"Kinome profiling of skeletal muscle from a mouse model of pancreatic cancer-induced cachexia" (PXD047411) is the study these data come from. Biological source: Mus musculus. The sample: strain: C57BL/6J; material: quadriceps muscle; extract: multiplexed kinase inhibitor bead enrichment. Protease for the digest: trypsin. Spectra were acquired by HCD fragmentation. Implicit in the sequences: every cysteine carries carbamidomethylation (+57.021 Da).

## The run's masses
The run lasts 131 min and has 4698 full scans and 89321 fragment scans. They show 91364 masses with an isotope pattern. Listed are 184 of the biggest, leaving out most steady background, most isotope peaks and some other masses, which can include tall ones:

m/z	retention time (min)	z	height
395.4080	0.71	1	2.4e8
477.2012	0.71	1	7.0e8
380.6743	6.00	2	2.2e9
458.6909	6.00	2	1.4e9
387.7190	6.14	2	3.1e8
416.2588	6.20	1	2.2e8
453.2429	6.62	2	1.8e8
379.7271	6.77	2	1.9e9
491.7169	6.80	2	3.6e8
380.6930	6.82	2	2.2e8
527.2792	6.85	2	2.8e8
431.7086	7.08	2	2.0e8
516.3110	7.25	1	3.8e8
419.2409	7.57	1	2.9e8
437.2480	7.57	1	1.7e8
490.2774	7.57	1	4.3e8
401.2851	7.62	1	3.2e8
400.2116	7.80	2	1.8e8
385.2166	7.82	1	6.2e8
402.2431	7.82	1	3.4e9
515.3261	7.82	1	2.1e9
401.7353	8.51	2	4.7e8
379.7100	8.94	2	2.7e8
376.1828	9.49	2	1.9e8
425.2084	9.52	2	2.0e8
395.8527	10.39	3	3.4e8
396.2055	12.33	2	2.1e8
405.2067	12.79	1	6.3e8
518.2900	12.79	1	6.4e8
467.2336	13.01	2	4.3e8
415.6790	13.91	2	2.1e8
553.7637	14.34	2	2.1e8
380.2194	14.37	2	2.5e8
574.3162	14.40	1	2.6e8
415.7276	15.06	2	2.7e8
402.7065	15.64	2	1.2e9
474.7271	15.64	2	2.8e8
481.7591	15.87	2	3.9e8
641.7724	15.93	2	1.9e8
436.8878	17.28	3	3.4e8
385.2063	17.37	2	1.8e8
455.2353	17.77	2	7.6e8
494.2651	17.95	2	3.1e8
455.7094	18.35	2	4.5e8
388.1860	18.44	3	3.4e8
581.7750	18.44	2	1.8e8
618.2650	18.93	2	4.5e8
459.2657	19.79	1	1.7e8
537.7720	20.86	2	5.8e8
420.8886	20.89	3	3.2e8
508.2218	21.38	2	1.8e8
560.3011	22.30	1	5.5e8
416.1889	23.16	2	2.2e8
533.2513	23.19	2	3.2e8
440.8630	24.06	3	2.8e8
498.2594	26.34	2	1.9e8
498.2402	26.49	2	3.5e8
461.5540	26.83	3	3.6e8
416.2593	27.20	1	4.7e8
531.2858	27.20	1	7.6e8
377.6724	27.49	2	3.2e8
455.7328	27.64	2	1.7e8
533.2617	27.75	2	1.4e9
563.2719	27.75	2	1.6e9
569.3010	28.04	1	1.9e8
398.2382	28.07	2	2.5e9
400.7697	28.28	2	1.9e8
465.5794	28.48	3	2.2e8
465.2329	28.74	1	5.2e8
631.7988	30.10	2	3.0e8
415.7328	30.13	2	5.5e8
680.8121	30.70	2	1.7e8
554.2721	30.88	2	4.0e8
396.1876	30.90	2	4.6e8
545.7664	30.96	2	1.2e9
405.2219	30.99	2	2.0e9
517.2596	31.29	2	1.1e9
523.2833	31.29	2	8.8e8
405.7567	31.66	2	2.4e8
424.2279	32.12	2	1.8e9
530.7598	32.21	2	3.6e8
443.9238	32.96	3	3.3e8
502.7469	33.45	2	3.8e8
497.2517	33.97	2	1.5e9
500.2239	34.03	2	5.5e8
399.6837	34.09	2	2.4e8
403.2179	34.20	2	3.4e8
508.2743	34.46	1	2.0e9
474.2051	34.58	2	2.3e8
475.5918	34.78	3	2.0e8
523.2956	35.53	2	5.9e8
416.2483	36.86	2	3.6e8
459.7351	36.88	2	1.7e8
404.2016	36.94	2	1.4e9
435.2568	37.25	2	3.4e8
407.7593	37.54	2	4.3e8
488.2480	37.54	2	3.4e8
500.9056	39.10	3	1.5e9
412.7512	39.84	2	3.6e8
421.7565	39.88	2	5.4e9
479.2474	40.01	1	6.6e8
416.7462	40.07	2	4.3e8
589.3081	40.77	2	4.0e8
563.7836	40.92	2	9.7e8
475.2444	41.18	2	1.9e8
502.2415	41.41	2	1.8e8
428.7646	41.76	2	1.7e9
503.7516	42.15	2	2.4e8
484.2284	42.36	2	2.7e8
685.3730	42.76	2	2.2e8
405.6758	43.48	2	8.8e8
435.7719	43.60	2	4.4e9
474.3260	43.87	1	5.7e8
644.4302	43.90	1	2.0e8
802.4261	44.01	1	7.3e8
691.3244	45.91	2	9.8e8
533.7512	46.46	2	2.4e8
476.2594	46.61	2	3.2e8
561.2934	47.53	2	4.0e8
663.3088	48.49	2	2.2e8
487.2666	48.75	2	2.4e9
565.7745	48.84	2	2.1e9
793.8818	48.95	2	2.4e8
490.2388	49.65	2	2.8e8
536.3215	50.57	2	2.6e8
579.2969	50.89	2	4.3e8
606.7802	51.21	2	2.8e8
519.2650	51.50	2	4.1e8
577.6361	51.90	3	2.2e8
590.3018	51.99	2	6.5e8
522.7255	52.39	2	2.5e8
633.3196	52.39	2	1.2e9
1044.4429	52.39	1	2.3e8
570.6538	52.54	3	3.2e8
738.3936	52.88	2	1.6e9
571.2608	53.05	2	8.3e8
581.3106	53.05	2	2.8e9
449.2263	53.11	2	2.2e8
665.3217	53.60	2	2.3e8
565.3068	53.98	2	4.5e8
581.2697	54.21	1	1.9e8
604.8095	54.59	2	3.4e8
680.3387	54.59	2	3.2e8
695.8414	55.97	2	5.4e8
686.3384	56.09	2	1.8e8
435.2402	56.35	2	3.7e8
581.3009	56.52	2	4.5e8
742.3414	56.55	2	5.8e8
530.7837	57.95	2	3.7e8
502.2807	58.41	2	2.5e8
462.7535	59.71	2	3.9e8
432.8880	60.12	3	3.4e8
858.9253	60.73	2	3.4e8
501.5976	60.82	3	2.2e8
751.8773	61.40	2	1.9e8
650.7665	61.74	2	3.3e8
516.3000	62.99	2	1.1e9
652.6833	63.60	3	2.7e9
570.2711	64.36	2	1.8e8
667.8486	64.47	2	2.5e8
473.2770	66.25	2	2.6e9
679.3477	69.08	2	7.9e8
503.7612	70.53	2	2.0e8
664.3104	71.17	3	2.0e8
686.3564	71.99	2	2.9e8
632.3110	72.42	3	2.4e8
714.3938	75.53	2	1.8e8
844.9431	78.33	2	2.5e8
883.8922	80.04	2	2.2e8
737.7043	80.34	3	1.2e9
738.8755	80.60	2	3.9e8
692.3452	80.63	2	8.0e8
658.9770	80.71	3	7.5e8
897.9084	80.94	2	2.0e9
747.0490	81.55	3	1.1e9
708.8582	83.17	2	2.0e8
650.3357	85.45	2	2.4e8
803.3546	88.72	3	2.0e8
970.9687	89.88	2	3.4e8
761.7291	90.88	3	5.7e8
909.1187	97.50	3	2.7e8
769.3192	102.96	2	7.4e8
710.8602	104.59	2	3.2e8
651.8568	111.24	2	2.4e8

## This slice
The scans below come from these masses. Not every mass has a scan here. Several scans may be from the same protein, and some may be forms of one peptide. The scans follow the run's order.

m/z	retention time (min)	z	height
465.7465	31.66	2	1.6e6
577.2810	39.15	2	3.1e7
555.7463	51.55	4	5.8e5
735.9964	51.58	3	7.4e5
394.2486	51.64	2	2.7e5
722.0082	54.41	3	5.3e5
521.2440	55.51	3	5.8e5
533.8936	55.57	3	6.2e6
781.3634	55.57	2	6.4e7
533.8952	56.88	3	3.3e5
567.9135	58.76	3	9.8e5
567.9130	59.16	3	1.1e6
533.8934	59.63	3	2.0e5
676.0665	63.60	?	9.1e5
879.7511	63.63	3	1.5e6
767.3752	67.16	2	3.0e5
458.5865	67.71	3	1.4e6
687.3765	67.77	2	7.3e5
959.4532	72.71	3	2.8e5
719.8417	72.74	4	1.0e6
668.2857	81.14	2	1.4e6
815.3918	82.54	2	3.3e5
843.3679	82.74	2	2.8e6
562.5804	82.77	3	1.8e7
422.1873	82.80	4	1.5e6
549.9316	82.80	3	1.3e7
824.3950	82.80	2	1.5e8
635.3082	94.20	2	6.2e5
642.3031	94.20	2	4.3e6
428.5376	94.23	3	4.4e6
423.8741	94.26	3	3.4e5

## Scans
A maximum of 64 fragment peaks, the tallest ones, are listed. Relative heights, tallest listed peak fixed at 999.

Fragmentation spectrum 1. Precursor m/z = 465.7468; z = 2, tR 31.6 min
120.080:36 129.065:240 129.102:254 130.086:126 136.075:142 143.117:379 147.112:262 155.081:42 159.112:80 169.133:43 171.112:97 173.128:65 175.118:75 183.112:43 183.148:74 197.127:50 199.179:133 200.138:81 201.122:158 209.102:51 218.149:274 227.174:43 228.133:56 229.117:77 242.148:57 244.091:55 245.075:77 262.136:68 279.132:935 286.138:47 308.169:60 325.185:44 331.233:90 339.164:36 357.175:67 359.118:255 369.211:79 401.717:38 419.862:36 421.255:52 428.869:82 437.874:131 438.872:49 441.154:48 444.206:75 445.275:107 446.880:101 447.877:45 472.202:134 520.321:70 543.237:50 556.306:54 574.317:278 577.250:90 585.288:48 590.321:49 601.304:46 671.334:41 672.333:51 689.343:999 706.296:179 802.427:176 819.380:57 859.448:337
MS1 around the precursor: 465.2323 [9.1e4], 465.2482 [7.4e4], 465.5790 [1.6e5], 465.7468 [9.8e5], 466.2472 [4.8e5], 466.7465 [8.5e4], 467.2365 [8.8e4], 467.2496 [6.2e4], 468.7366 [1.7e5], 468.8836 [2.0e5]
Peak annotations:
y1: 147.112
y2: 218.149
y3: 331.233
y4: 445.275
y5: 574.317
y6: 689.343
y7: 802.427
y7²⁺: 401.717
y8: 859.448
b2: 129.065
b3: 242.148
b4: 357.175
y1-H2O: 129.102
y1-NH3: 130.086
y2-H2O: 200.138
y2-NH3: 201.122
y5-H2O: 556.306
y6-H2O: 671.334
b4-H2O: 339.164
internal GL-CO: 143.117
internal GL: 171.112
internal NI: 228.133
internal LD: 229.117
internal EN: 244.091
internal DE: 245.075
internal GLD: 286.138
internal DEN: 359.118
internal LDEN: 472.202
Sequence: AGLDENIAK
Assignment confidence: 0.99
Alternative assignments: none found
From: Myosin-4 (Myh4, Q5SX39) (or a close relative)

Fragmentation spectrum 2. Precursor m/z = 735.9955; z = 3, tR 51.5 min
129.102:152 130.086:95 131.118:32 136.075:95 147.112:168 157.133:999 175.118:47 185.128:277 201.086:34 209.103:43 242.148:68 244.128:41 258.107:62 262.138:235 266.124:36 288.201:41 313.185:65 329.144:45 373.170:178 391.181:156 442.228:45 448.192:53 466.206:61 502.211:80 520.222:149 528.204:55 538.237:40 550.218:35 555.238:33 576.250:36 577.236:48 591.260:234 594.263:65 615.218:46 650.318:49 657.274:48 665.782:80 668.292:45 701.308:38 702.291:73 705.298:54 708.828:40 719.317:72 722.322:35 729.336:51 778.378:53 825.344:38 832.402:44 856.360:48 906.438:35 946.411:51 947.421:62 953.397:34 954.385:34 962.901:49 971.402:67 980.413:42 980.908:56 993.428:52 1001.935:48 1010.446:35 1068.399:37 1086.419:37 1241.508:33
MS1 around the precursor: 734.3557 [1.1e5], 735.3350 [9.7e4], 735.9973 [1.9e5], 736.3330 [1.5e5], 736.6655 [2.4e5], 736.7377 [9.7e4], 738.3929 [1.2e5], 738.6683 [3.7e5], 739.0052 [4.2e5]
Peak annotations:
y1: 147.112
y2: 262.138
y3: 391.181
y4: 520.222
y5: 591.260
y6: 719.317
y7: 832.402
y9: 1086.419
b2: 185.128
b3: 313.185
b4: 442.228
b6: 650.318
b7: 778.378
b8: 906.438
y1-H2O: 129.102
y1-NH3: 130.086
y2-H2O: 244.128
y3-H2O: 373.170
y4-H2O: 502.211
y6-H2O: 701.308
y6-NH3: 702.291
y9-H2O: 1068.399
a2: 157.133
internal EA: 201.086
internal AH: 209.103
internal LQ: 242.148
internal QE: 258.107
internal HQ: 266.124
internal QEA: 329.144
internal QEAH: 466.206
Sequence: ALQEAHQQTLDDLQAEEDK, carrying an aluminium ion in place of three protons (+23.958 Da) at an undetermined site
Assignment confidence: 0.90
Alternative assignments: none found
From: Myosin-4 (Myh4, Q5SX39) (or a close relative)

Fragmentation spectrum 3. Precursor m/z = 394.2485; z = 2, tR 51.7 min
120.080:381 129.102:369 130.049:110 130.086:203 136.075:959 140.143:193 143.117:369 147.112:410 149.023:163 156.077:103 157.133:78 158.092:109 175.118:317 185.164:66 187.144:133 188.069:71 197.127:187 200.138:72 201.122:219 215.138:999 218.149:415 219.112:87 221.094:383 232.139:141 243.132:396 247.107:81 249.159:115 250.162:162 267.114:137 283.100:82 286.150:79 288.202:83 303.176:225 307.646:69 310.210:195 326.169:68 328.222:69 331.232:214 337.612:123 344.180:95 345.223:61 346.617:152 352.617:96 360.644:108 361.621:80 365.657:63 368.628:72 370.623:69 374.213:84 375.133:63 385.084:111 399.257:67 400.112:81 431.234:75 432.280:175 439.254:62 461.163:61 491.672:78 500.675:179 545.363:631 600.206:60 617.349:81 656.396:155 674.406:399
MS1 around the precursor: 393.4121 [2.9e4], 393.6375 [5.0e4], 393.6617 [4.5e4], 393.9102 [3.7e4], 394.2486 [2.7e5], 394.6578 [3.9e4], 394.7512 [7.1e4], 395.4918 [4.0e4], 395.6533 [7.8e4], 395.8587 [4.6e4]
Peak annotations:
y1: 147.112
y2: 218.149
y3: 331.232
y4: 432.280
y5: 545.363
y6: 674.406
b2: 243.132
y1-H2O: 129.102
y1-NH3: 130.086
y2-H2O: 200.138
y2-NH3: 201.122
y6-H2O: 656.396
b4-H2O: 439.254
a2: 215.138
a3: 328.222
internal ELT-H2O: 326.169
internal ELT: 344.180
internal LTLA: 399.257
Sequence: LELTLAK
Assignment confidence: 0.99
Alternative assignments: none found
From: Myosin-4 (Myh4, Q5SX39) (or a close relative)

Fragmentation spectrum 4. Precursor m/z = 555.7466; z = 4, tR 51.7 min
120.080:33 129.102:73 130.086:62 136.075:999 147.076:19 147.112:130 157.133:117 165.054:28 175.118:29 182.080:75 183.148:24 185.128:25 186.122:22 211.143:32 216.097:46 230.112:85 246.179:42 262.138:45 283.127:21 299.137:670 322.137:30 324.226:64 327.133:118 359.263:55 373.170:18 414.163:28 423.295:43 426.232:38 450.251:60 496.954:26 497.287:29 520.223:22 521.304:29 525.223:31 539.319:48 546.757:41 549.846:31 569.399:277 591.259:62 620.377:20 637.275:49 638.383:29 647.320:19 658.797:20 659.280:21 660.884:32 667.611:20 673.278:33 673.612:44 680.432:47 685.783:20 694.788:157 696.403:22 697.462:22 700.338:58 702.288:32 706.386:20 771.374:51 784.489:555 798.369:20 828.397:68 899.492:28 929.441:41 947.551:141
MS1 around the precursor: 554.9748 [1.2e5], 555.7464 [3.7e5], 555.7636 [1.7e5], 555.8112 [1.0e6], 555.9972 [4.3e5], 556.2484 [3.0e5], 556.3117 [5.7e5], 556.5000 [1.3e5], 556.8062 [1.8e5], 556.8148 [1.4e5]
Peak annotations:
y1: 147.112
y2: 262.138
y4: 520.223
y5: 591.259
b2: 185.128
b11²⁺: 637.275
b12²⁺: 694.788
y1-H2O: 129.102
y1-NH3: 130.086
y3-H2O: 373.170
y6-NH3: 702.288
b12-H2O²⁺: 685.783
a2: 157.133
Sequence: ALQEAHQQTLDDLQAEEDK plus a calcium ion in place of two protons (+37.947 Da), site not determined
Assignment confidence: 0.40
Alternative assignments: something unlisted 0.60
From: Myosin-4 (Myh4, Q5SX39) (or a close relative), if the peptide is right

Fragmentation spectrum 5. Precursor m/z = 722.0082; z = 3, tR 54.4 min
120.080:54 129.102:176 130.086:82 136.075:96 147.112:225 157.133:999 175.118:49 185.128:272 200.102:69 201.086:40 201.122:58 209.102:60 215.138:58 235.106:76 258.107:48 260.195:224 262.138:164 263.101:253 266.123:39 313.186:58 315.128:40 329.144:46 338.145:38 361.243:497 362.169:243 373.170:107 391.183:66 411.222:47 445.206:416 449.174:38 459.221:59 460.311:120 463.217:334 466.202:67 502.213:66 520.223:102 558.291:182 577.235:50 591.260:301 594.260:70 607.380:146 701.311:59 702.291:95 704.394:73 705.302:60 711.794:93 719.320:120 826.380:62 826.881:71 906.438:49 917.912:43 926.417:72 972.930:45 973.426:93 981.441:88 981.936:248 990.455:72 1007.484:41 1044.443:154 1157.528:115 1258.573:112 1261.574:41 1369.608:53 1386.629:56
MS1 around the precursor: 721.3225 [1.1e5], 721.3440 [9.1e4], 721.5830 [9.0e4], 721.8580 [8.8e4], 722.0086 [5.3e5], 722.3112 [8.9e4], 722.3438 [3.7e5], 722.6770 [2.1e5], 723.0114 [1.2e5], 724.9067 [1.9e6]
Peak annotations:
y1: 147.112
y2: 262.138
y3: 391.183
y4: 520.223
y5: 591.260
y6: 719.320
y9: 1044.443
y10: 1157.528
y11: 1258.573
y12: 1386.629
y14²⁺: 826.380
y16²⁺: 926.417
y17²⁺: 990.455
b2: 185.128
b3: 313.186
b8: 906.438
b9: 1007.484
y1-H2O: 129.102
y1-NH3: 130.086
y3-H2O: 373.170
y4-H2O: 502.213
y6-H2O: 701.311
y6-NH3: 702.291
y12-NH3: 1369.608
y16-NH3²⁺: 917.912
y17-H2O²⁺: 981.441
y17-NH3²⁺: 981.936
b8-NH3²⁺: 445.206
a2: 157.133
internal QA: 200.102
internal EA: 201.086
internal AH: 209.102
internal TL: 215.138
internal QE: 258.107
internal HQ: 266.123
internal QEA: 329.144
internal EAH: 338.145
internal QEAH: 466.202
y14²⁺ 13C: 826.881
Sequence: ALQEAHQQTLD[Dehydrated]DLQAEEDK
Assignment confidence: 0.45
Alternative assignments: ALQEAHQQTLDD[Dehydrated]LQAEEDK 0.45
From: Myosin-4 (Myh4, Q5SX39) (or a close relative)

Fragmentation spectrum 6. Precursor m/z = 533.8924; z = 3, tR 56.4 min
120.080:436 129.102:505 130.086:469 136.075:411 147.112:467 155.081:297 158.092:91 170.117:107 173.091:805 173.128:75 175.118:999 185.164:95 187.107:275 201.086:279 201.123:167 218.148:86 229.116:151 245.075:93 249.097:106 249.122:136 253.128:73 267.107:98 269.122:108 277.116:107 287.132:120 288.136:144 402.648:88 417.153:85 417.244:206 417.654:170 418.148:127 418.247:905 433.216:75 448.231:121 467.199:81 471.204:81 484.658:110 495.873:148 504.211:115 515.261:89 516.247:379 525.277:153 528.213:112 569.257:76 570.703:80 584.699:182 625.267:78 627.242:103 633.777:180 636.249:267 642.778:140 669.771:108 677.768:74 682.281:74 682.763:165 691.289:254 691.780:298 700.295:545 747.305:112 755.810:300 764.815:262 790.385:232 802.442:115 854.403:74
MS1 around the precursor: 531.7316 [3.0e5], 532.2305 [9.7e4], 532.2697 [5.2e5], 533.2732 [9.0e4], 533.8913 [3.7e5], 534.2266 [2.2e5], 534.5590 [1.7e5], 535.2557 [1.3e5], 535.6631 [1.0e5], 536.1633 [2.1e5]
Peak annotations:
y1: 147.112
y2: 218.148
y11²⁺: 642.778
y12²⁺: 700.295
y12³⁺: 467.199
y13²⁺: 764.815
b2: 201.086
y1-H2O: 129.102
y1-NH3: 130.086
y2-NH3: 201.123
y10-H2O²⁺: 569.257
y11-H2O²⁺: 633.777
y12-H2O²⁺: 691.289
y12-NH3²⁺: 691.780
y13-H2O²⁺: 755.810
a2: 173.091
p-NH3³⁺: 528.213
Sequence: AEDEEEINAELTAK, carrying a calcium ion in place of two protons (+37.947 Da) at an undetermined site
Assignment confidence: 0.40
Alternative assignments: something unlisted 0.60
From: Myosin-4 (Myh4, Q5SX39) (or a close relative), if the peptide is right

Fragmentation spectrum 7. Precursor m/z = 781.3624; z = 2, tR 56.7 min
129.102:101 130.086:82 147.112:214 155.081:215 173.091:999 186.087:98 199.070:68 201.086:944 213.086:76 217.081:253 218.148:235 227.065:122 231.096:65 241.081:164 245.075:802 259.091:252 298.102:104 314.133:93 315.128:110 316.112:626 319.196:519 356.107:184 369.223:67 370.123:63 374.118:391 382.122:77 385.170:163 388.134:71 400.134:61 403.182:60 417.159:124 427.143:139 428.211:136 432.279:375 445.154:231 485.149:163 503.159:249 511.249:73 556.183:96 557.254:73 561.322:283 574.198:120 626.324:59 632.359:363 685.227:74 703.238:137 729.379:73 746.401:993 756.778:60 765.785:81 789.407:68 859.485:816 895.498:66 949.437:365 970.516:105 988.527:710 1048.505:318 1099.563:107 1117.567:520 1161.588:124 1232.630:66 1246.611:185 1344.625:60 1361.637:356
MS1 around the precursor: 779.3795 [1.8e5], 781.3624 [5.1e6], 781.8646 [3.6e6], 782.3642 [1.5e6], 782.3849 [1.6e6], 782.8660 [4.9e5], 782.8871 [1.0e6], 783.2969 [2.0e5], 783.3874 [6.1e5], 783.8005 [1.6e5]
Peak annotations:
y1: 147.112
y2: 218.148
y3: 319.196
y4: 432.279
y5: 561.322
y6: 632.359
y7: 746.401
y8: 859.485
y9: 988.527
y10: 1117.567
y11: 1246.611
y12: 1361.637
b2: 201.086
b3: 316.112
b4: 445.154
b5: 574.198
b6: 703.238
y1-H2O: 129.102
y1-NH3: 130.086
y7-NH3: 729.379
y9-H2O: 970.516
y10-H2O: 1099.563
b3-H2O: 298.102
b4-H2O: 427.143
b5-H2O: 556.183
b6-H2O: 685.227
a2: 173.091
a4: 417.159
internal NA: 186.087
internal ED-CO: 217.081
internal ED-H2O: 227.065
internal EE-CO: 231.096
internal EE-H2O: 241.081
internal ED: 245.075
internal EE: 259.091
internal NAE: 315.128
internal EDE-H2O: 356.107
internal EEE-H2O: 370.123
internal EDE: 374.118
internal EEE: 388.134
internal EINA: 428.211
internal EDEE: 503.159
Sequence: AEDEEEINAELTAK
Assignment confidence: 0.99
Alternative assignments: none found
From: Myosin-4 (Myh4, Q5SX39) (or a close relative)

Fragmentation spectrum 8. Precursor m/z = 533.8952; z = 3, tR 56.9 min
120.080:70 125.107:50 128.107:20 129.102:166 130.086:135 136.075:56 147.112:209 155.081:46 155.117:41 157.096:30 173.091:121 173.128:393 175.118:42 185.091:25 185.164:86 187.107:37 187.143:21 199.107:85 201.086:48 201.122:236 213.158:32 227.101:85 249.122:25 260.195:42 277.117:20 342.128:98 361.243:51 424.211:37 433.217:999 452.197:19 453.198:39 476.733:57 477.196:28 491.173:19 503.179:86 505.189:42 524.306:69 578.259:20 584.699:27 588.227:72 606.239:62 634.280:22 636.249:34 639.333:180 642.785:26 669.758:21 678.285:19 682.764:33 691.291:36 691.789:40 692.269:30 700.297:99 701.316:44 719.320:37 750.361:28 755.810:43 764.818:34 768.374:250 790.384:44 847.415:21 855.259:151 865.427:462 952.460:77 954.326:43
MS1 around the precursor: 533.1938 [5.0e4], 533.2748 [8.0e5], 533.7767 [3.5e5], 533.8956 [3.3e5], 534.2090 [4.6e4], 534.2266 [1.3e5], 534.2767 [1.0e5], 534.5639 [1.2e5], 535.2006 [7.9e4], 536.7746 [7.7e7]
Peak annotations:
y1: 147.112
y10²⁺: 578.259
y11²⁺: 642.785
y12²⁺: 700.297
y13²⁺: 764.818
b2: 201.086
y1-H2O: 129.102
y1-NH3: 130.086
y2-NH3: 201.122
y11-NH3²⁺: 634.280
y12-H2O²⁺: 691.291
y12-NH3²⁺: 691.789
y13-H2O²⁺: 755.810
a2: 173.091
Sequence: AEDEEEINAELTAK with a potassium ion in place of a proton (+37.956 Da) (unlocalised)
Assignment confidence: 0.40
Alternative assignments: something unlisted 0.60
From: Myosin-4 (Myh4, Q5SX39) (or a close relative), if the peptide is right

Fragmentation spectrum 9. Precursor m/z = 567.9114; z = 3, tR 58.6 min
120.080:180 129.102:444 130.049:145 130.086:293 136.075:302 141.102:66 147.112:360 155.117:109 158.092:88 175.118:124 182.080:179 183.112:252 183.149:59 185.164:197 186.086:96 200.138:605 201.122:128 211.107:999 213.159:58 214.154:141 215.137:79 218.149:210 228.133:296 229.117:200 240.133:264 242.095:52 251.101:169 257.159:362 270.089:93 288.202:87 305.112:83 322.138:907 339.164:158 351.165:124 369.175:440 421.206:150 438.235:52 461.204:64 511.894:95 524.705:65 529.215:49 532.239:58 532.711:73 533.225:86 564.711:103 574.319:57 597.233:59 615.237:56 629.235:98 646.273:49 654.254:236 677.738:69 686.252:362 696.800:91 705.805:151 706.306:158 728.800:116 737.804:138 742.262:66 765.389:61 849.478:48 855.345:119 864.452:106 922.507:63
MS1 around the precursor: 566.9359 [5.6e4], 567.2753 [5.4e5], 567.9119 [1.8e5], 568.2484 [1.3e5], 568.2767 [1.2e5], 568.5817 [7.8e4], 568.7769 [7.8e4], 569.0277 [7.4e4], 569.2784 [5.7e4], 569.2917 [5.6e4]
Peak annotations:
y1: 147.112
y2: 218.149
y5: 574.319
y13²⁺: 737.804
b2: 228.133
y1-H2O: 129.102
y1-NH3: 130.086
y2-NH3: 201.122
y13-CH4SO²⁺: 705.805
y13-H2O²⁺: 728.800
b2-NH3: 211.107
a2: 200.138
y13-CH4SO²⁺ 13C: 706.306
Sequence: NLTEEM[Oxidation]AGLDENIAK with a calcium ion in place of two protons (+37.947 Da); the site is not settled
Assignment confidence: 0.40
Alternative assignments: something unlisted 0.60
From: Myosin-4 (Myh4, Q5SX39) (or a close relative), if the peptide is right

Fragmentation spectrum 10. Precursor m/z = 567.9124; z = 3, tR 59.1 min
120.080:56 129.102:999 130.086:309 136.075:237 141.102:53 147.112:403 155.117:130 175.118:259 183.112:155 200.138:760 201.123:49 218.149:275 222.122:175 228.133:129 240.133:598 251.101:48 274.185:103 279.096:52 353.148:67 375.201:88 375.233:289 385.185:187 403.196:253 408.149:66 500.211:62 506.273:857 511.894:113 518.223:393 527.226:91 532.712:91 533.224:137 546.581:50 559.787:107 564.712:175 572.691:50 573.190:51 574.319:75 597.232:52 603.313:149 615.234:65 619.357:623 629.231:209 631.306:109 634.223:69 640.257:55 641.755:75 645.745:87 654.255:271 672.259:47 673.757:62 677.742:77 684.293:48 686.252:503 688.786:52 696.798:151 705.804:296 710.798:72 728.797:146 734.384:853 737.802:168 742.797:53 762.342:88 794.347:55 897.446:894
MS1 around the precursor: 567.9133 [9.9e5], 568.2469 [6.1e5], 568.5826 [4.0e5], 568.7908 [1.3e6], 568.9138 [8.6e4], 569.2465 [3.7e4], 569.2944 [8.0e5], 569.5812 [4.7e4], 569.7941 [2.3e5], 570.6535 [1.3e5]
Peak annotations:
y1: 147.112
y2: 218.149
y5: 574.319
y13²⁺: 737.802
y14²⁺: 794.347
b2: 228.133
y1-H2O: 129.102
y1-NH3: 130.086
y2-NH3: 201.123
y13-CH4SO²⁺: 705.804
y13-H2O²⁺: 728.797
a2: 200.138
p-CH4SO³⁺: 546.581
Sequence: NLTEEM[Oxidation]AGLDENIAK + a potassium ion in place of a proton (+37.956 Da) (site open)
Assignment confidence: 0.40
Alternative assignments: something unlisted 0.60
From: Myosin-4 (Myh4, Q5SX39) (or a close relative), if the peptide is right

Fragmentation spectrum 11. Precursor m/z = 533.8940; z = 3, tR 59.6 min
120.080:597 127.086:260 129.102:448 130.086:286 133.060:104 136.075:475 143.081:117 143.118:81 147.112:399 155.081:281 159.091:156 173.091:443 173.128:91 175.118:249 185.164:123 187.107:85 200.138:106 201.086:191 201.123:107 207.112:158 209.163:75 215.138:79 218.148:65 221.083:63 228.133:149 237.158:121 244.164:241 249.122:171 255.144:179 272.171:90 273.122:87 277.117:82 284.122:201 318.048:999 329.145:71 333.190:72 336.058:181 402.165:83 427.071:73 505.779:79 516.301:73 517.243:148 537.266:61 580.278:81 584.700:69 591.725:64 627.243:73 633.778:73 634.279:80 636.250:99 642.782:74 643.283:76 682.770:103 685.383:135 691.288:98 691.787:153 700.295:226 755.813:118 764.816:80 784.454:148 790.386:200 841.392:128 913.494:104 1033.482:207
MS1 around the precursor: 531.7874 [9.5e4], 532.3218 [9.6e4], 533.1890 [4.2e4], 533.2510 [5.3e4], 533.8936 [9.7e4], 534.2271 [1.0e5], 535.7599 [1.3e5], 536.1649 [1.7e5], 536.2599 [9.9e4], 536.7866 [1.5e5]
Peak annotations:
y1: 147.112
y2: 218.148
y11²⁺: 642.782
y12²⁺: 700.295
y13²⁺: 764.816
b2: 201.086
y1-H2O: 129.102
y1-NH3: 130.086
y2-H2O: 200.138
y2-NH3: 201.123
y11-H2O²⁺: 633.778
y11-NH3²⁺: 634.279
y12-H2O²⁺: 691.288
y12-NH3²⁺: 691.787
y13-H2O²⁺: 755.813
a2: 173.091
y11²⁺ 13C: 643.283
Sequence: AEDEEEINAELTAK plus a potassium ion in place of a proton (+37.956 Da), site not determined
Assignment confidence: 0.40
Alternative assignments: something unlisted 0.60
From: Myosin-4 (Myh4, Q5SX39) (or a close relative), if the peptide is right

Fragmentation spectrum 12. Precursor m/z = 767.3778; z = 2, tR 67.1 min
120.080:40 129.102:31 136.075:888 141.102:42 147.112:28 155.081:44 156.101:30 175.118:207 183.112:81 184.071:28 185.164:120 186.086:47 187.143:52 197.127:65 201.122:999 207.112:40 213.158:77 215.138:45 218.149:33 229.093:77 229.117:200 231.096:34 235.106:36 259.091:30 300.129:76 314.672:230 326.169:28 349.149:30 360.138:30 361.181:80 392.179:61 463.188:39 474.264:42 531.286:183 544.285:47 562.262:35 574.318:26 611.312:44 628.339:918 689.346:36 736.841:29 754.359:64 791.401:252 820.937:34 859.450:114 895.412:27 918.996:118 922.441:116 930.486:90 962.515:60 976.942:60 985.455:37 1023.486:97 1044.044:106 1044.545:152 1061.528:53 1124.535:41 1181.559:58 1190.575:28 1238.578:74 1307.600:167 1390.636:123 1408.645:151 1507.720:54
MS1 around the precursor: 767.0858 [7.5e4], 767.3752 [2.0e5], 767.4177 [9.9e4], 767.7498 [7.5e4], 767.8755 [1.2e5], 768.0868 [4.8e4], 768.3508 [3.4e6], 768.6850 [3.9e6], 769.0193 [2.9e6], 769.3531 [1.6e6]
Against scan 1, this peptide measures about 603.26 Da heavier. Shared peaks include scan 1's y1, y2, y5, y6 and y8.
Peak annotations:
y1: 147.112
y2: 218.149
y5: 574.318
y6: 689.346
y8: 859.450
y9: 930.486
y10: 1061.528
y11: 1190.575
b2: 215.138
y1-H2O: 129.102
y2-NH3: 201.122
b2-H2O: 197.127
b3-H2O: 326.169
a2: 187.143
internal TEE: 360.138
Sequence: LTEEMAGLDENIAK
Assignment confidence: 0.99
Alternative assignments: none found
From: Myosin-4 (Myh4, Q5SX39) (or a close relative)

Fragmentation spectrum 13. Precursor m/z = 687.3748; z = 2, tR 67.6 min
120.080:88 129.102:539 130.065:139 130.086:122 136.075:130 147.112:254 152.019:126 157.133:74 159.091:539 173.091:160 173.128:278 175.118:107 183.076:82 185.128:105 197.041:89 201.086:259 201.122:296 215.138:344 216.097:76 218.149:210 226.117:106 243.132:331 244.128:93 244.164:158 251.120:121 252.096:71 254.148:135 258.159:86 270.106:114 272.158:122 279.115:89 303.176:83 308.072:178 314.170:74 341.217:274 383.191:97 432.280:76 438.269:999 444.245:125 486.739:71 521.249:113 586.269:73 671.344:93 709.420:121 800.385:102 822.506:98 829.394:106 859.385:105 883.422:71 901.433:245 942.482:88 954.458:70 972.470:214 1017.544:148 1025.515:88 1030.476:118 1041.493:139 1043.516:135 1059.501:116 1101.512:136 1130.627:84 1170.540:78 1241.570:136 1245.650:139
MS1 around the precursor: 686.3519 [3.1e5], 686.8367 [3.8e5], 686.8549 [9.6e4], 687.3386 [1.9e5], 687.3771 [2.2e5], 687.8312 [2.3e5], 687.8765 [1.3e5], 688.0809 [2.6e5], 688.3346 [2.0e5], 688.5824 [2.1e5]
Compared with scan 3, the neutral mass is about 586.25 Da heavier. The peaks in common include that scan's y1, y2 and y4. Moved by the same mass: scan 3's b2 to 829.394 (b7 here).
Peak annotations:
y1: 147.112
y2: 218.149
y4: 432.280
y9: 1017.544
y10: 1130.627
y11: 1245.650
b2: 244.128
b7: 829.394
b8: 942.482
b9: 1043.516
y1-H2O: 129.102
y1-NH3: 130.086
y2-NH3: 201.122
b2-H2O: 226.117
b9-H2O: 1025.515
Sequence: KDIDDLELTLAK
Assignment confidence: 0.99
Alternative assignments: none found
From: Myosin-4 (Myh4, Q5SX39) (or a close relative)

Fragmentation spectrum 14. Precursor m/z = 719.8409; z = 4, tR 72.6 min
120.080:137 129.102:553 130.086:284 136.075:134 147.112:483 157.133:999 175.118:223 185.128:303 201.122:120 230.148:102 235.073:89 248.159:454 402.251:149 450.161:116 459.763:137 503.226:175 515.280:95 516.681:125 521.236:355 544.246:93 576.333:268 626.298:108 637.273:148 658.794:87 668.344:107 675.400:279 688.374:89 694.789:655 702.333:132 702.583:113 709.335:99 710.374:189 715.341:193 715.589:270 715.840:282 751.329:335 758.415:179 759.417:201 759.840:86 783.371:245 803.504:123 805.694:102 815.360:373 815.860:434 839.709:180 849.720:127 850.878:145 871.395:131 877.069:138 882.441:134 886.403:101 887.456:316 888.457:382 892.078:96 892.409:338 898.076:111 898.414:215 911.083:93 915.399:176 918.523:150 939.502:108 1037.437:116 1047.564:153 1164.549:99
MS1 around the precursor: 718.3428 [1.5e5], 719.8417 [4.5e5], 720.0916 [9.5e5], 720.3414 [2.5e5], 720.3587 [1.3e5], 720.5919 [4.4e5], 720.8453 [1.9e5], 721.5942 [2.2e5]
Peak annotations:
y1: 147.112
y2: 248.159
y5: 576.333
y6: 675.400
y7²⁺: 402.251
y8: 918.523
y8²⁺: 459.763
y9: 1047.564
y23³⁺: 898.076
b2: 185.128
b12²⁺: 694.789
b13²⁺: 751.329
b14²⁺: 815.360
b15²⁺: 850.878
b16²⁺: 915.399
b18²⁺: 1037.437
b21³⁺: 805.694
b23³⁺: 877.069
y1-H2O: 129.102
y1-NH3: 130.086
y2-H2O: 230.148
y9-H2O²⁺: 515.280
a2: 157.133
p-H2O⁴⁺: 715.341
p-NH3⁴⁺: 715.589
p-NH3⁴⁺ 13C: 715.840
b14²⁺ 13C: 815.860
y23³⁺ 13C: 898.414
Sequence: ALQEAHQQTLDDLQAEEDKVNTLTK + a calcium ion in place of two protons (+37.947 Da) (site open)
Assignment confidence: 0.90
Alternative assignments: none found
From: Myosin-4 (Myh4, Q5SX39) (or a close relative)

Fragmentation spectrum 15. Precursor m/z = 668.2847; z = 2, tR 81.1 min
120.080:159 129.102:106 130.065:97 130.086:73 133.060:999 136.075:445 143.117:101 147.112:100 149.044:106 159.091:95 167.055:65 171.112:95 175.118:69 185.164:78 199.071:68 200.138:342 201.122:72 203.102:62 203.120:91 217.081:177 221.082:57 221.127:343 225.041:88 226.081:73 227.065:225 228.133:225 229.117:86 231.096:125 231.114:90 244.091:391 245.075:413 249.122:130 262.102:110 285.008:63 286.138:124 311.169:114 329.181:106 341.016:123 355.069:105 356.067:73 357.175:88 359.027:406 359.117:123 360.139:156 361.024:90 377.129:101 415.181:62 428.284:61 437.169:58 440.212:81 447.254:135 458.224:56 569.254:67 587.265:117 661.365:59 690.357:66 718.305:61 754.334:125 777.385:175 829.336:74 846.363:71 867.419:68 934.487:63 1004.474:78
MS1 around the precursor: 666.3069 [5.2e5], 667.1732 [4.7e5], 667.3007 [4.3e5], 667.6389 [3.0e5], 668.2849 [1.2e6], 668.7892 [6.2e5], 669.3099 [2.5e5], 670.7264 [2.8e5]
Peak annotations:
y1: 133.060
y2: 262.102
y3: 377.129
b2: 228.133
b3: 329.181
b4: 458.224
b5: 587.265
b6: 718.305
b8: 846.363
y2-H2O: 244.091
y2-NH3: 245.075
y3-H2O: 359.117
b3-H2O: 311.169
b4-H2O: 440.212
b5-H2O: 569.254
b8-NH3: 829.336
a2: 200.138
internal GLD: 286.138
internal AGLD: 357.175
internal TEE: 360.139
internal GLDE: 415.181
Sequence: NLTEEMAGLDEN
Assignment confidence: 0.99
Alternative assignments: none found
From: Myosin-4 (Myh4, Q5SX39) (or a close relative)

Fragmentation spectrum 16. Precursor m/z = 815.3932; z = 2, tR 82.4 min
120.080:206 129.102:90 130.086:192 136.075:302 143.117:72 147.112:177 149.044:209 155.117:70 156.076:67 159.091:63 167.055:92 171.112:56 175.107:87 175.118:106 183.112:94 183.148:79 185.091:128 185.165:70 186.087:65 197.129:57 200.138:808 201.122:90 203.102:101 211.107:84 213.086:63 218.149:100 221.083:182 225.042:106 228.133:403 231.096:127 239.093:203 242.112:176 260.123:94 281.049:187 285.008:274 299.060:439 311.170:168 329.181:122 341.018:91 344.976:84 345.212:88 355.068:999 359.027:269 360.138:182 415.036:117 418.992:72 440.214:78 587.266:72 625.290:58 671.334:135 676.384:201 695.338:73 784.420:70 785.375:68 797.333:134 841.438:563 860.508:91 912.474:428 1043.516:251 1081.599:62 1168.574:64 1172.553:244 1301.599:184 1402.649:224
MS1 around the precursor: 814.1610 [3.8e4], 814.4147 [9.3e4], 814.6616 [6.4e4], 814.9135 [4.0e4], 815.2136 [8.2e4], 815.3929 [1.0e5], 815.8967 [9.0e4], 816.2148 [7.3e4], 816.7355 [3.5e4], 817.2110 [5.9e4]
Relative to scan 15, the neutral mass is about 294.22 Da heavier. The peaks in common include that scan's b2, b3 and b5. Moved by the same mass: scan 15's y3 to 671.334 (y6 here).
Peak annotations:
y1: 147.112
y2: 218.149
y6: 671.334
y7: 784.420
y8: 841.438
y9: 912.474
y10: 1043.516
y11: 1172.553
y12: 1301.599
y13: 1402.649
b2: 228.133
b3: 329.181
b5: 587.266
y1-H2O: 129.102
y1-NH3: 130.086
y2-NH3: 201.122
b2-NH3: 211.107
b3-H2O: 311.170
b4-H2O: 440.214
a2: 200.138
internal GL-CO: 143.117
internal GL: 171.112
internal TE-CO: 203.102
internal TE-H2O: 213.086
internal TE: 231.096
internal TEE: 360.138
Sequence: NLTEEMAGLD[Dehydrated]ENIAK
Assignment confidence: 0.65
Alternative assignments: NLTEEMAGLDE[Dehydrated]NIAK 0.20; something unlisted 0.15
From: Myosin-4 (Myh4, Q5SX39) (or a close relative)

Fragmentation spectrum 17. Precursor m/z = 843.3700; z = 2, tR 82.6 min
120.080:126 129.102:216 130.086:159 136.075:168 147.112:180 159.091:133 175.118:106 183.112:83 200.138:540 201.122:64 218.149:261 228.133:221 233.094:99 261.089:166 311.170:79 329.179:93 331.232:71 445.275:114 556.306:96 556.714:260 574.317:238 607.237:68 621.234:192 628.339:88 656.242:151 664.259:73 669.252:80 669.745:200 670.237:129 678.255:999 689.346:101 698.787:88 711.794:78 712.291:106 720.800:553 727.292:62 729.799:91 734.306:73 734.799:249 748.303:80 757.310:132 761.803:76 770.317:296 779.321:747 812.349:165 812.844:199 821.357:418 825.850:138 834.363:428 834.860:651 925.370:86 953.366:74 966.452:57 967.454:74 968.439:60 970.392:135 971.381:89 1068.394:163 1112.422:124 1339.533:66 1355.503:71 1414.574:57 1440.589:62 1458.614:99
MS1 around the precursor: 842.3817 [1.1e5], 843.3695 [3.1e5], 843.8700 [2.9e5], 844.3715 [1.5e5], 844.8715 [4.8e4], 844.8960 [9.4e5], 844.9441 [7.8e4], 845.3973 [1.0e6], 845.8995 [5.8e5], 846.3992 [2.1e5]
Compared with scan 12, the neutral mass is about 151.98 Da heavier. Shared peaks include scan 12's y1, y2 and y5.
Peak annotations:
y1: 147.112
y2: 218.149
y3: 331.232
y4: 445.275
y5: 574.317
y6: 727.292
y9: 968.439
y13: 1458.614
y13²⁺: 729.799
b2: 228.133
b3: 329.179
b10: 1112.422
b12: 1355.503
y1-H2O: 129.102
y1-NH3: 130.086
y2-NH3: 201.122
y5-H2O: 556.306
y12-H2O: 1339.533
y13-H2O: 1440.589
y13-H2O²⁺: 720.800
b3-H2O: 311.170
a2: 200.138
p-H2O²⁺: 834.363
p-NH3²⁺: 834.860
Sequence: NLTEEMAGLDENIAK plus a calcium ion in place of two protons (+37.947 Da), site not determined
Assignment confidence: 0.90
Alternative assignments: none found
From: Myosin-4 (Myh4, Q5SX39) (or a close relative)

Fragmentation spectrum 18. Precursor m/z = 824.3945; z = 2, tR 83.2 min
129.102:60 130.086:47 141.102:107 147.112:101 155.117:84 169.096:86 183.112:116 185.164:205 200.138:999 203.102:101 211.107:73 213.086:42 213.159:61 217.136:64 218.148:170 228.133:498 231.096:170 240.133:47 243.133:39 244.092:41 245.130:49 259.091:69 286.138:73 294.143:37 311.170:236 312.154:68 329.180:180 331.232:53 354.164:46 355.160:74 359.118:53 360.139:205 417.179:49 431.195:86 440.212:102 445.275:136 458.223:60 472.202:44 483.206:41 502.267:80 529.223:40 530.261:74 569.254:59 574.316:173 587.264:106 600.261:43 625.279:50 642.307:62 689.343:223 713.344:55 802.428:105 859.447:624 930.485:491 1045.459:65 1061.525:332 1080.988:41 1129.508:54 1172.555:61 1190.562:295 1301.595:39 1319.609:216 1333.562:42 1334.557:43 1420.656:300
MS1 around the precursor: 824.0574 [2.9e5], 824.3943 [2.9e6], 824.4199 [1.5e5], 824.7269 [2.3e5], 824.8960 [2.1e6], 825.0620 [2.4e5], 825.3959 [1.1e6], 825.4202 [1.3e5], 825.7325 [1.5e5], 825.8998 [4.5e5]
Against scan 17, this peptide measures about 37.95 Da lighter. The peaks in common include that scan's b2, b3, y1, y2, y3, y4 and y5. Moved by the same mass: that scan's y6 to 689.343, y9 to 930.485, y13 to 1420.656.
Peak annotations:
y1: 147.112
y2: 218.148
y3: 331.232
y4: 445.275
y5: 574.316
y6: 689.343
y7: 802.428
y8: 859.447
y9: 930.485
y10: 1061.525
y11: 1190.562
y12: 1319.609
y13: 1420.656
b2: 228.133
b3: 329.180
b4: 458.223
b5: 587.264
y1-H2O: 129.102
y1-NH3: 130.086
y11-H2O: 1172.555
y12-H2O: 1301.595
b2-NH3: 211.107
b3-H2O: 311.170
b3-NH3: 312.154
b4-H2O: 440.212
b5-H2O: 569.254
a2: 200.138
internal TE-CO: 203.102
internal TE-H2O: 213.086
internal TE: 231.096
internal EN: 244.092
internal EE: 259.091
internal GLD: 286.138
internal DEN: 359.118
internal TEE: 360.139
internal LDEN: 472.202
Sequence: NLTEEMAGLDENIAK
Assignment confidence: 0.99
Alternative assignments: none found
From: Myosin-4 (Myh4, Q5SX39) (or a close relative)

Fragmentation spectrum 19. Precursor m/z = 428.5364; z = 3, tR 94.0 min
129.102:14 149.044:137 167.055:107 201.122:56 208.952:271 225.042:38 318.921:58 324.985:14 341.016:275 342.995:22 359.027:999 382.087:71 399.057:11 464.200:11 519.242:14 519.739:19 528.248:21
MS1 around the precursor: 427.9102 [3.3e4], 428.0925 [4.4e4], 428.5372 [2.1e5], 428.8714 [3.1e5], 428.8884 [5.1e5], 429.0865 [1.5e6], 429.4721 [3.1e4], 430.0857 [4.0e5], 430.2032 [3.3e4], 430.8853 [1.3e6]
Peak annotations: no assignments
Sequence: not identified

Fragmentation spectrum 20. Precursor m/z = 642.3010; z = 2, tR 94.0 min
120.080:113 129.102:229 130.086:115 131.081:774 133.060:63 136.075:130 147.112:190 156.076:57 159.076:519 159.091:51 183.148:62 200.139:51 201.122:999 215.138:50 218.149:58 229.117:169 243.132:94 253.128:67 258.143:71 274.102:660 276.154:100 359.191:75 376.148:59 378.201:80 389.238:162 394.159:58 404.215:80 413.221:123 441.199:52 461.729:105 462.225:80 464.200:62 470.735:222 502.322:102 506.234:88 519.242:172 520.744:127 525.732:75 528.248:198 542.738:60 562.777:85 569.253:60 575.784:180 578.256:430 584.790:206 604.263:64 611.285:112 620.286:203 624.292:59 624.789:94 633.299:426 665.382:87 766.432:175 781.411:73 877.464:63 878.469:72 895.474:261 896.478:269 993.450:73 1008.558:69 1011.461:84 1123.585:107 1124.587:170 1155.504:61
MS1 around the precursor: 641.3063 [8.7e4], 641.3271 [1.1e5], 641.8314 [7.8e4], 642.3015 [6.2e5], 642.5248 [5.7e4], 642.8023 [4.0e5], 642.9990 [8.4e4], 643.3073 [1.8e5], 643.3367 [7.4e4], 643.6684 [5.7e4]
Peak annotations:
y1: 147.112
y2: 218.149
y8²⁺: 470.735
y9²⁺: 528.248
y10²⁺: 584.790
b2: 229.117
y1-H2O: 129.102
y1-NH3: 130.086
y2-H2O: 200.139
y8-H2O²⁺: 461.729
y8-NH3²⁺: 462.225
y9-H2O²⁺: 519.242
y10-H2O²⁺: 575.784
a2: 201.122
p-H2O²⁺: 633.299
Sequence: DIDDLELTLAK, carrying a calcium ion in place of two protons (+37.947 Da) at an undetermined site
Assignment confidence: 0.90
Alternative assignments: none found
From: Myosin-4 (Myh4, Q5SX39) (or a close relative)

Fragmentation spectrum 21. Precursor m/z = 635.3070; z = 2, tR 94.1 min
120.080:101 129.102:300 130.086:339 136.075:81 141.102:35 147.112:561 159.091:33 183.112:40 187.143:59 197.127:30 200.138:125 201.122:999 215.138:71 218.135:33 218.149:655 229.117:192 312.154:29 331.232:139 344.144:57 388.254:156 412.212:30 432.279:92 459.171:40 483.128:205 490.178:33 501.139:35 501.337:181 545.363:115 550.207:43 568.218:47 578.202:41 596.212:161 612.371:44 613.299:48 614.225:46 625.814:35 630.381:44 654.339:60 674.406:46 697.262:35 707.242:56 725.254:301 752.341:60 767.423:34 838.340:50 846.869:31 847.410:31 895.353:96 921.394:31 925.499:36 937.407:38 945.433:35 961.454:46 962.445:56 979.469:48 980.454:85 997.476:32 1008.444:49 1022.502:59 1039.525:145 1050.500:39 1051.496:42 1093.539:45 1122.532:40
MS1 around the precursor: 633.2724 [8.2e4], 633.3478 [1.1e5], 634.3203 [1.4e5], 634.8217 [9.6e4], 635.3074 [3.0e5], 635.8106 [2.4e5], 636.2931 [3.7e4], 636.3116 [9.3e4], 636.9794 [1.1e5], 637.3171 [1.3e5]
Against scan 20, this peptide measures about 13.99 Da lighter. Recurring here: that scan's b2, y1 and y2.
Peak annotations:
y1: 147.112
y2: 218.149
y3: 331.232
y4: 432.279
y5: 545.363
y6: 674.406
b2: 229.117
b3: 344.144
b4: 483.128
b5: 596.212
b6: 725.254
b7: 838.340
y1-H2O: 129.102
y1-NH3: 130.086
y2-H2O: 200.138
b5-H2O: 578.202
b6-H2O: 707.242
a2: 201.122
a5: 568.218
a6: 697.262
internal LT-CO: 187.143
internal LT-H2O: 197.127
internal LT: 215.138
Sequence: DIDDLELTLAK and an aluminium ion in place of three protons (+23.958 Da), position not fixed by the fragments
Assignment confidence: 0.90
Alternative assignments: none found
From: Myosin-4 (Myh4, Q5SX39) (or a close relative)

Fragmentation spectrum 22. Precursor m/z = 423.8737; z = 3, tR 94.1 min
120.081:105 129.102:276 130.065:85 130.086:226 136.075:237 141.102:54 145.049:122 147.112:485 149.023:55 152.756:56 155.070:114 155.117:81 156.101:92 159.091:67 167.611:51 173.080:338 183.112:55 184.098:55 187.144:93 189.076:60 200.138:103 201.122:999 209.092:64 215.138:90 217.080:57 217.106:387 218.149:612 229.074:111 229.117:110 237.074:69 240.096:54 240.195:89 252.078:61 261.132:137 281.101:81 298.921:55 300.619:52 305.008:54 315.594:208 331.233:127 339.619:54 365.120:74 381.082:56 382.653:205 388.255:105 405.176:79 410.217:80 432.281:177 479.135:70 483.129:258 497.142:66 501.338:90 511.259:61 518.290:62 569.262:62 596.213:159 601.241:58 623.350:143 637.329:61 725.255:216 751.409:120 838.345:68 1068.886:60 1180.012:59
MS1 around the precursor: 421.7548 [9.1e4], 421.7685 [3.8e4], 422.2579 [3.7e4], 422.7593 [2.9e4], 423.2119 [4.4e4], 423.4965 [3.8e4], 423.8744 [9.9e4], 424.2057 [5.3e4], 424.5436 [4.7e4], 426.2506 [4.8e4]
Same neutral mass as scan 21, in a different charge state and at about the same time. A modification may sit on another residue here, which would move the fragments between the two sites. Recurring here: scan 21's b4, b5, b6, b7, y1, y2, y3 and y4.
Peak annotations:
y1: 147.112
y2: 218.149
y3: 331.233
y4: 432.281
b2: 229.117
b4: 483.129
b5: 596.213
b6: 725.255
b7: 838.345
y1-H2O: 129.102
y1-NH3: 130.086
y2-H2O: 200.138
a2: 201.122
internal D[Cation:Al]DLE: 497.142
Sequence: DIDDLELTLAK and an aluminium ion in place of three protons (+23.958 Da), position not fixed by the fragments
Assignment confidence: 0.90
Alternative assignments: none found
From: Myosin-4 (Myh4, Q5SX39) (or a close relative)

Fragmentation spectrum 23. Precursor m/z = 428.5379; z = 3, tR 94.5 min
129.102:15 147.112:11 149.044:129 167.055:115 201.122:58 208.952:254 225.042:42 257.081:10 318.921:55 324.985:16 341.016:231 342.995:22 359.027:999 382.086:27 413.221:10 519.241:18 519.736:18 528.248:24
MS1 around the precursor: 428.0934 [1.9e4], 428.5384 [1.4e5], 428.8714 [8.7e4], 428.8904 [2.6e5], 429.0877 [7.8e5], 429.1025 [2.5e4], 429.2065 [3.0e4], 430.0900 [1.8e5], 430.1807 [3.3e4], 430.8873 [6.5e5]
Peak annotations:
y1: 147.112
y9²⁺: 528.248
b3: 382.086
y1-H2O: 129.102
y9-H2O²⁺: 519.241
y9-NH3²⁺: 519.736
a2: 201.122
Sequence: DIDDLELTLAK and a calcium ion in place of two protons (+37.947 Da), position not fixed by the fragments
Assignment confidence: 0.35
Alternative assignments: something unlisted 0.65
From: Myosin-4 (Myh4, Q5SX39) (or a close relative), if the peptide is right

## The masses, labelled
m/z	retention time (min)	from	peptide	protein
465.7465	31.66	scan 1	AGLDENIAK	Myh4 (or a close relative)
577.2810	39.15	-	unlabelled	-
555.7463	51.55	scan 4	ALQEAHQQTLDDLQAEEDK plus a calcium ion in place of two protons (+37.947 Da), site not determined (only a guess)	Myh4 (or a close relative), if the peptide is right
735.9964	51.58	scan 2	ALQEAHQQTLDDLQAEEDK, carrying an aluminium ion in place of three protons (+23.958 Da) at an undetermined site	Myh4 (or a close relative)
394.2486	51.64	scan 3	LELTLAK	Myh4 (or a close relative)
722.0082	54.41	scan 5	ALQEAHQQTLD[Dehydrated]DLQAEEDK (site uncertain)	Myh4 (or a close relative)
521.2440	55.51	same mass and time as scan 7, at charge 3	AEDEEEINAELTAK	Myh4 (or a close relative)
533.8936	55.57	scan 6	AEDEEEINAELTAK with a calcium ion in place of two protons (+37.947 Da); the site is not settled (only a guess)	Myh4 (or a close relative), if the peptide is right
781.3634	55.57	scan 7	AEDEEEINAELTAK	Myh4 (or a close relative)
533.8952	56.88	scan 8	AEDEEEINAELTAK and a potassium ion in place of a proton (+37.956 Da), position not fixed by the fragments (only a guess)	Myh4 (or a close relative), if the peptide is right
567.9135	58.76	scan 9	NLTEEM[Oxidation]AGLDENIAK + a calcium ion in place of two protons (+37.947 Da) (site open) (only a guess)	Myh4 (or a close relative), if the peptide is right
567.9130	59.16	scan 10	NLTEEM[Oxidation]AGLDENIAK with a potassium ion in place of a proton (+37.956 Da) (unlocalised) (only a guess)	Myh4 (or a close relative), if the peptide is right
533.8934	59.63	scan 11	AEDEEEINAELTAK with a potassium ion in place of a proton (+37.956 Da); the site is not settled (only a guess)	Myh4 (or a close relative), if the peptide is right
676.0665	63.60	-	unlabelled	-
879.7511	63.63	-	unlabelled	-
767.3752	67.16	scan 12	LTEEMAGLDENIAK	Myh4 (or a close relative)
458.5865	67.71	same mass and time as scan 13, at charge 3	KDIDDLELTLAK	Myh4 (or a close relative)
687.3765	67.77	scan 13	KDIDDLELTLAK	Myh4 (or a close relative)
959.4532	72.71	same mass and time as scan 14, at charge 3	ALQEAHQQTLDDLQAEEDKVNTLTK and a calcium ion in place of two protons (+37.947 Da), position not fixed by the fragments	Myh4 (or a close relative)
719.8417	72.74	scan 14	ALQEAHQQTLDDLQAEEDKVNTLTK with a calcium ion in place of two protons (+37.947 Da) (unlocalised)	Myh4 (or a close relative)
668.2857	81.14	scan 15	NLTEEMAGLDEN	Myh4 (or a close relative)
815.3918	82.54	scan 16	NLTEEMAGLD[Dehydrated]ENIAK (site uncertain)	Myh4 (or a close relative)
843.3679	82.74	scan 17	NLTEEMAGLDENIAK and a calcium ion in place of two protons (+37.947 Da), position not fixed by the fragments	Myh4 (or a close relative)
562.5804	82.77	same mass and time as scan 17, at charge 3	NLTEEMAGLDENIAK, carrying a calcium ion in place of two protons (+37.947 Da) at an undetermined site	Myh4 (or a close relative)
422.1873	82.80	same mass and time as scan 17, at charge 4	NLTEEMAGLDENIAK plus a calcium ion in place of two protons (+37.947 Da), site not determined	Myh4 (or a close relative)
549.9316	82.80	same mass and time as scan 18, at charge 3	NLTEEMAGLDENIAK	Myh4 (or a close relative)
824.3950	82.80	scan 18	NLTEEMAGLDENIAK	Myh4 (or a close relative)
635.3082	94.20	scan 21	DIDDLELTLAK plus an aluminium ion in place of three protons (+23.958 Da), site not determined	Myh4 (or a close relative)
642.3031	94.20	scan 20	DIDDLELTLAK and a calcium ion in place of two protons (+37.947 Da), position not fixed by the fragments	Myh4 (or a close relative)
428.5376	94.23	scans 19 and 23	DIDDLELTLAK and a calcium ion in place of two protons (+37.947 Da), position not fixed by the fragments (only a guess)	Myh4 (or a close relative), if the peptide is right
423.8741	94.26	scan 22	DIDDLELTLAK and an aluminium ion in place of three protons (+23.958 Da), position not fixed by the fragments	Myh4 (or a close relative)

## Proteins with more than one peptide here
- Scans 1, 2, 3, 5, 7, 12, 13, 14, 15, 16, 17, 18, 20, 21 and 22: 10 peptides of Myosin-4 (Myh4, Q5SX39). These scans cover residues 930-943, 956-967, 981-995 and 1002-1026 of its 1939 residues. Each could also come from a close relative. Scans 4, 6, 8, 9, 10, 11 and 23 may belong here too.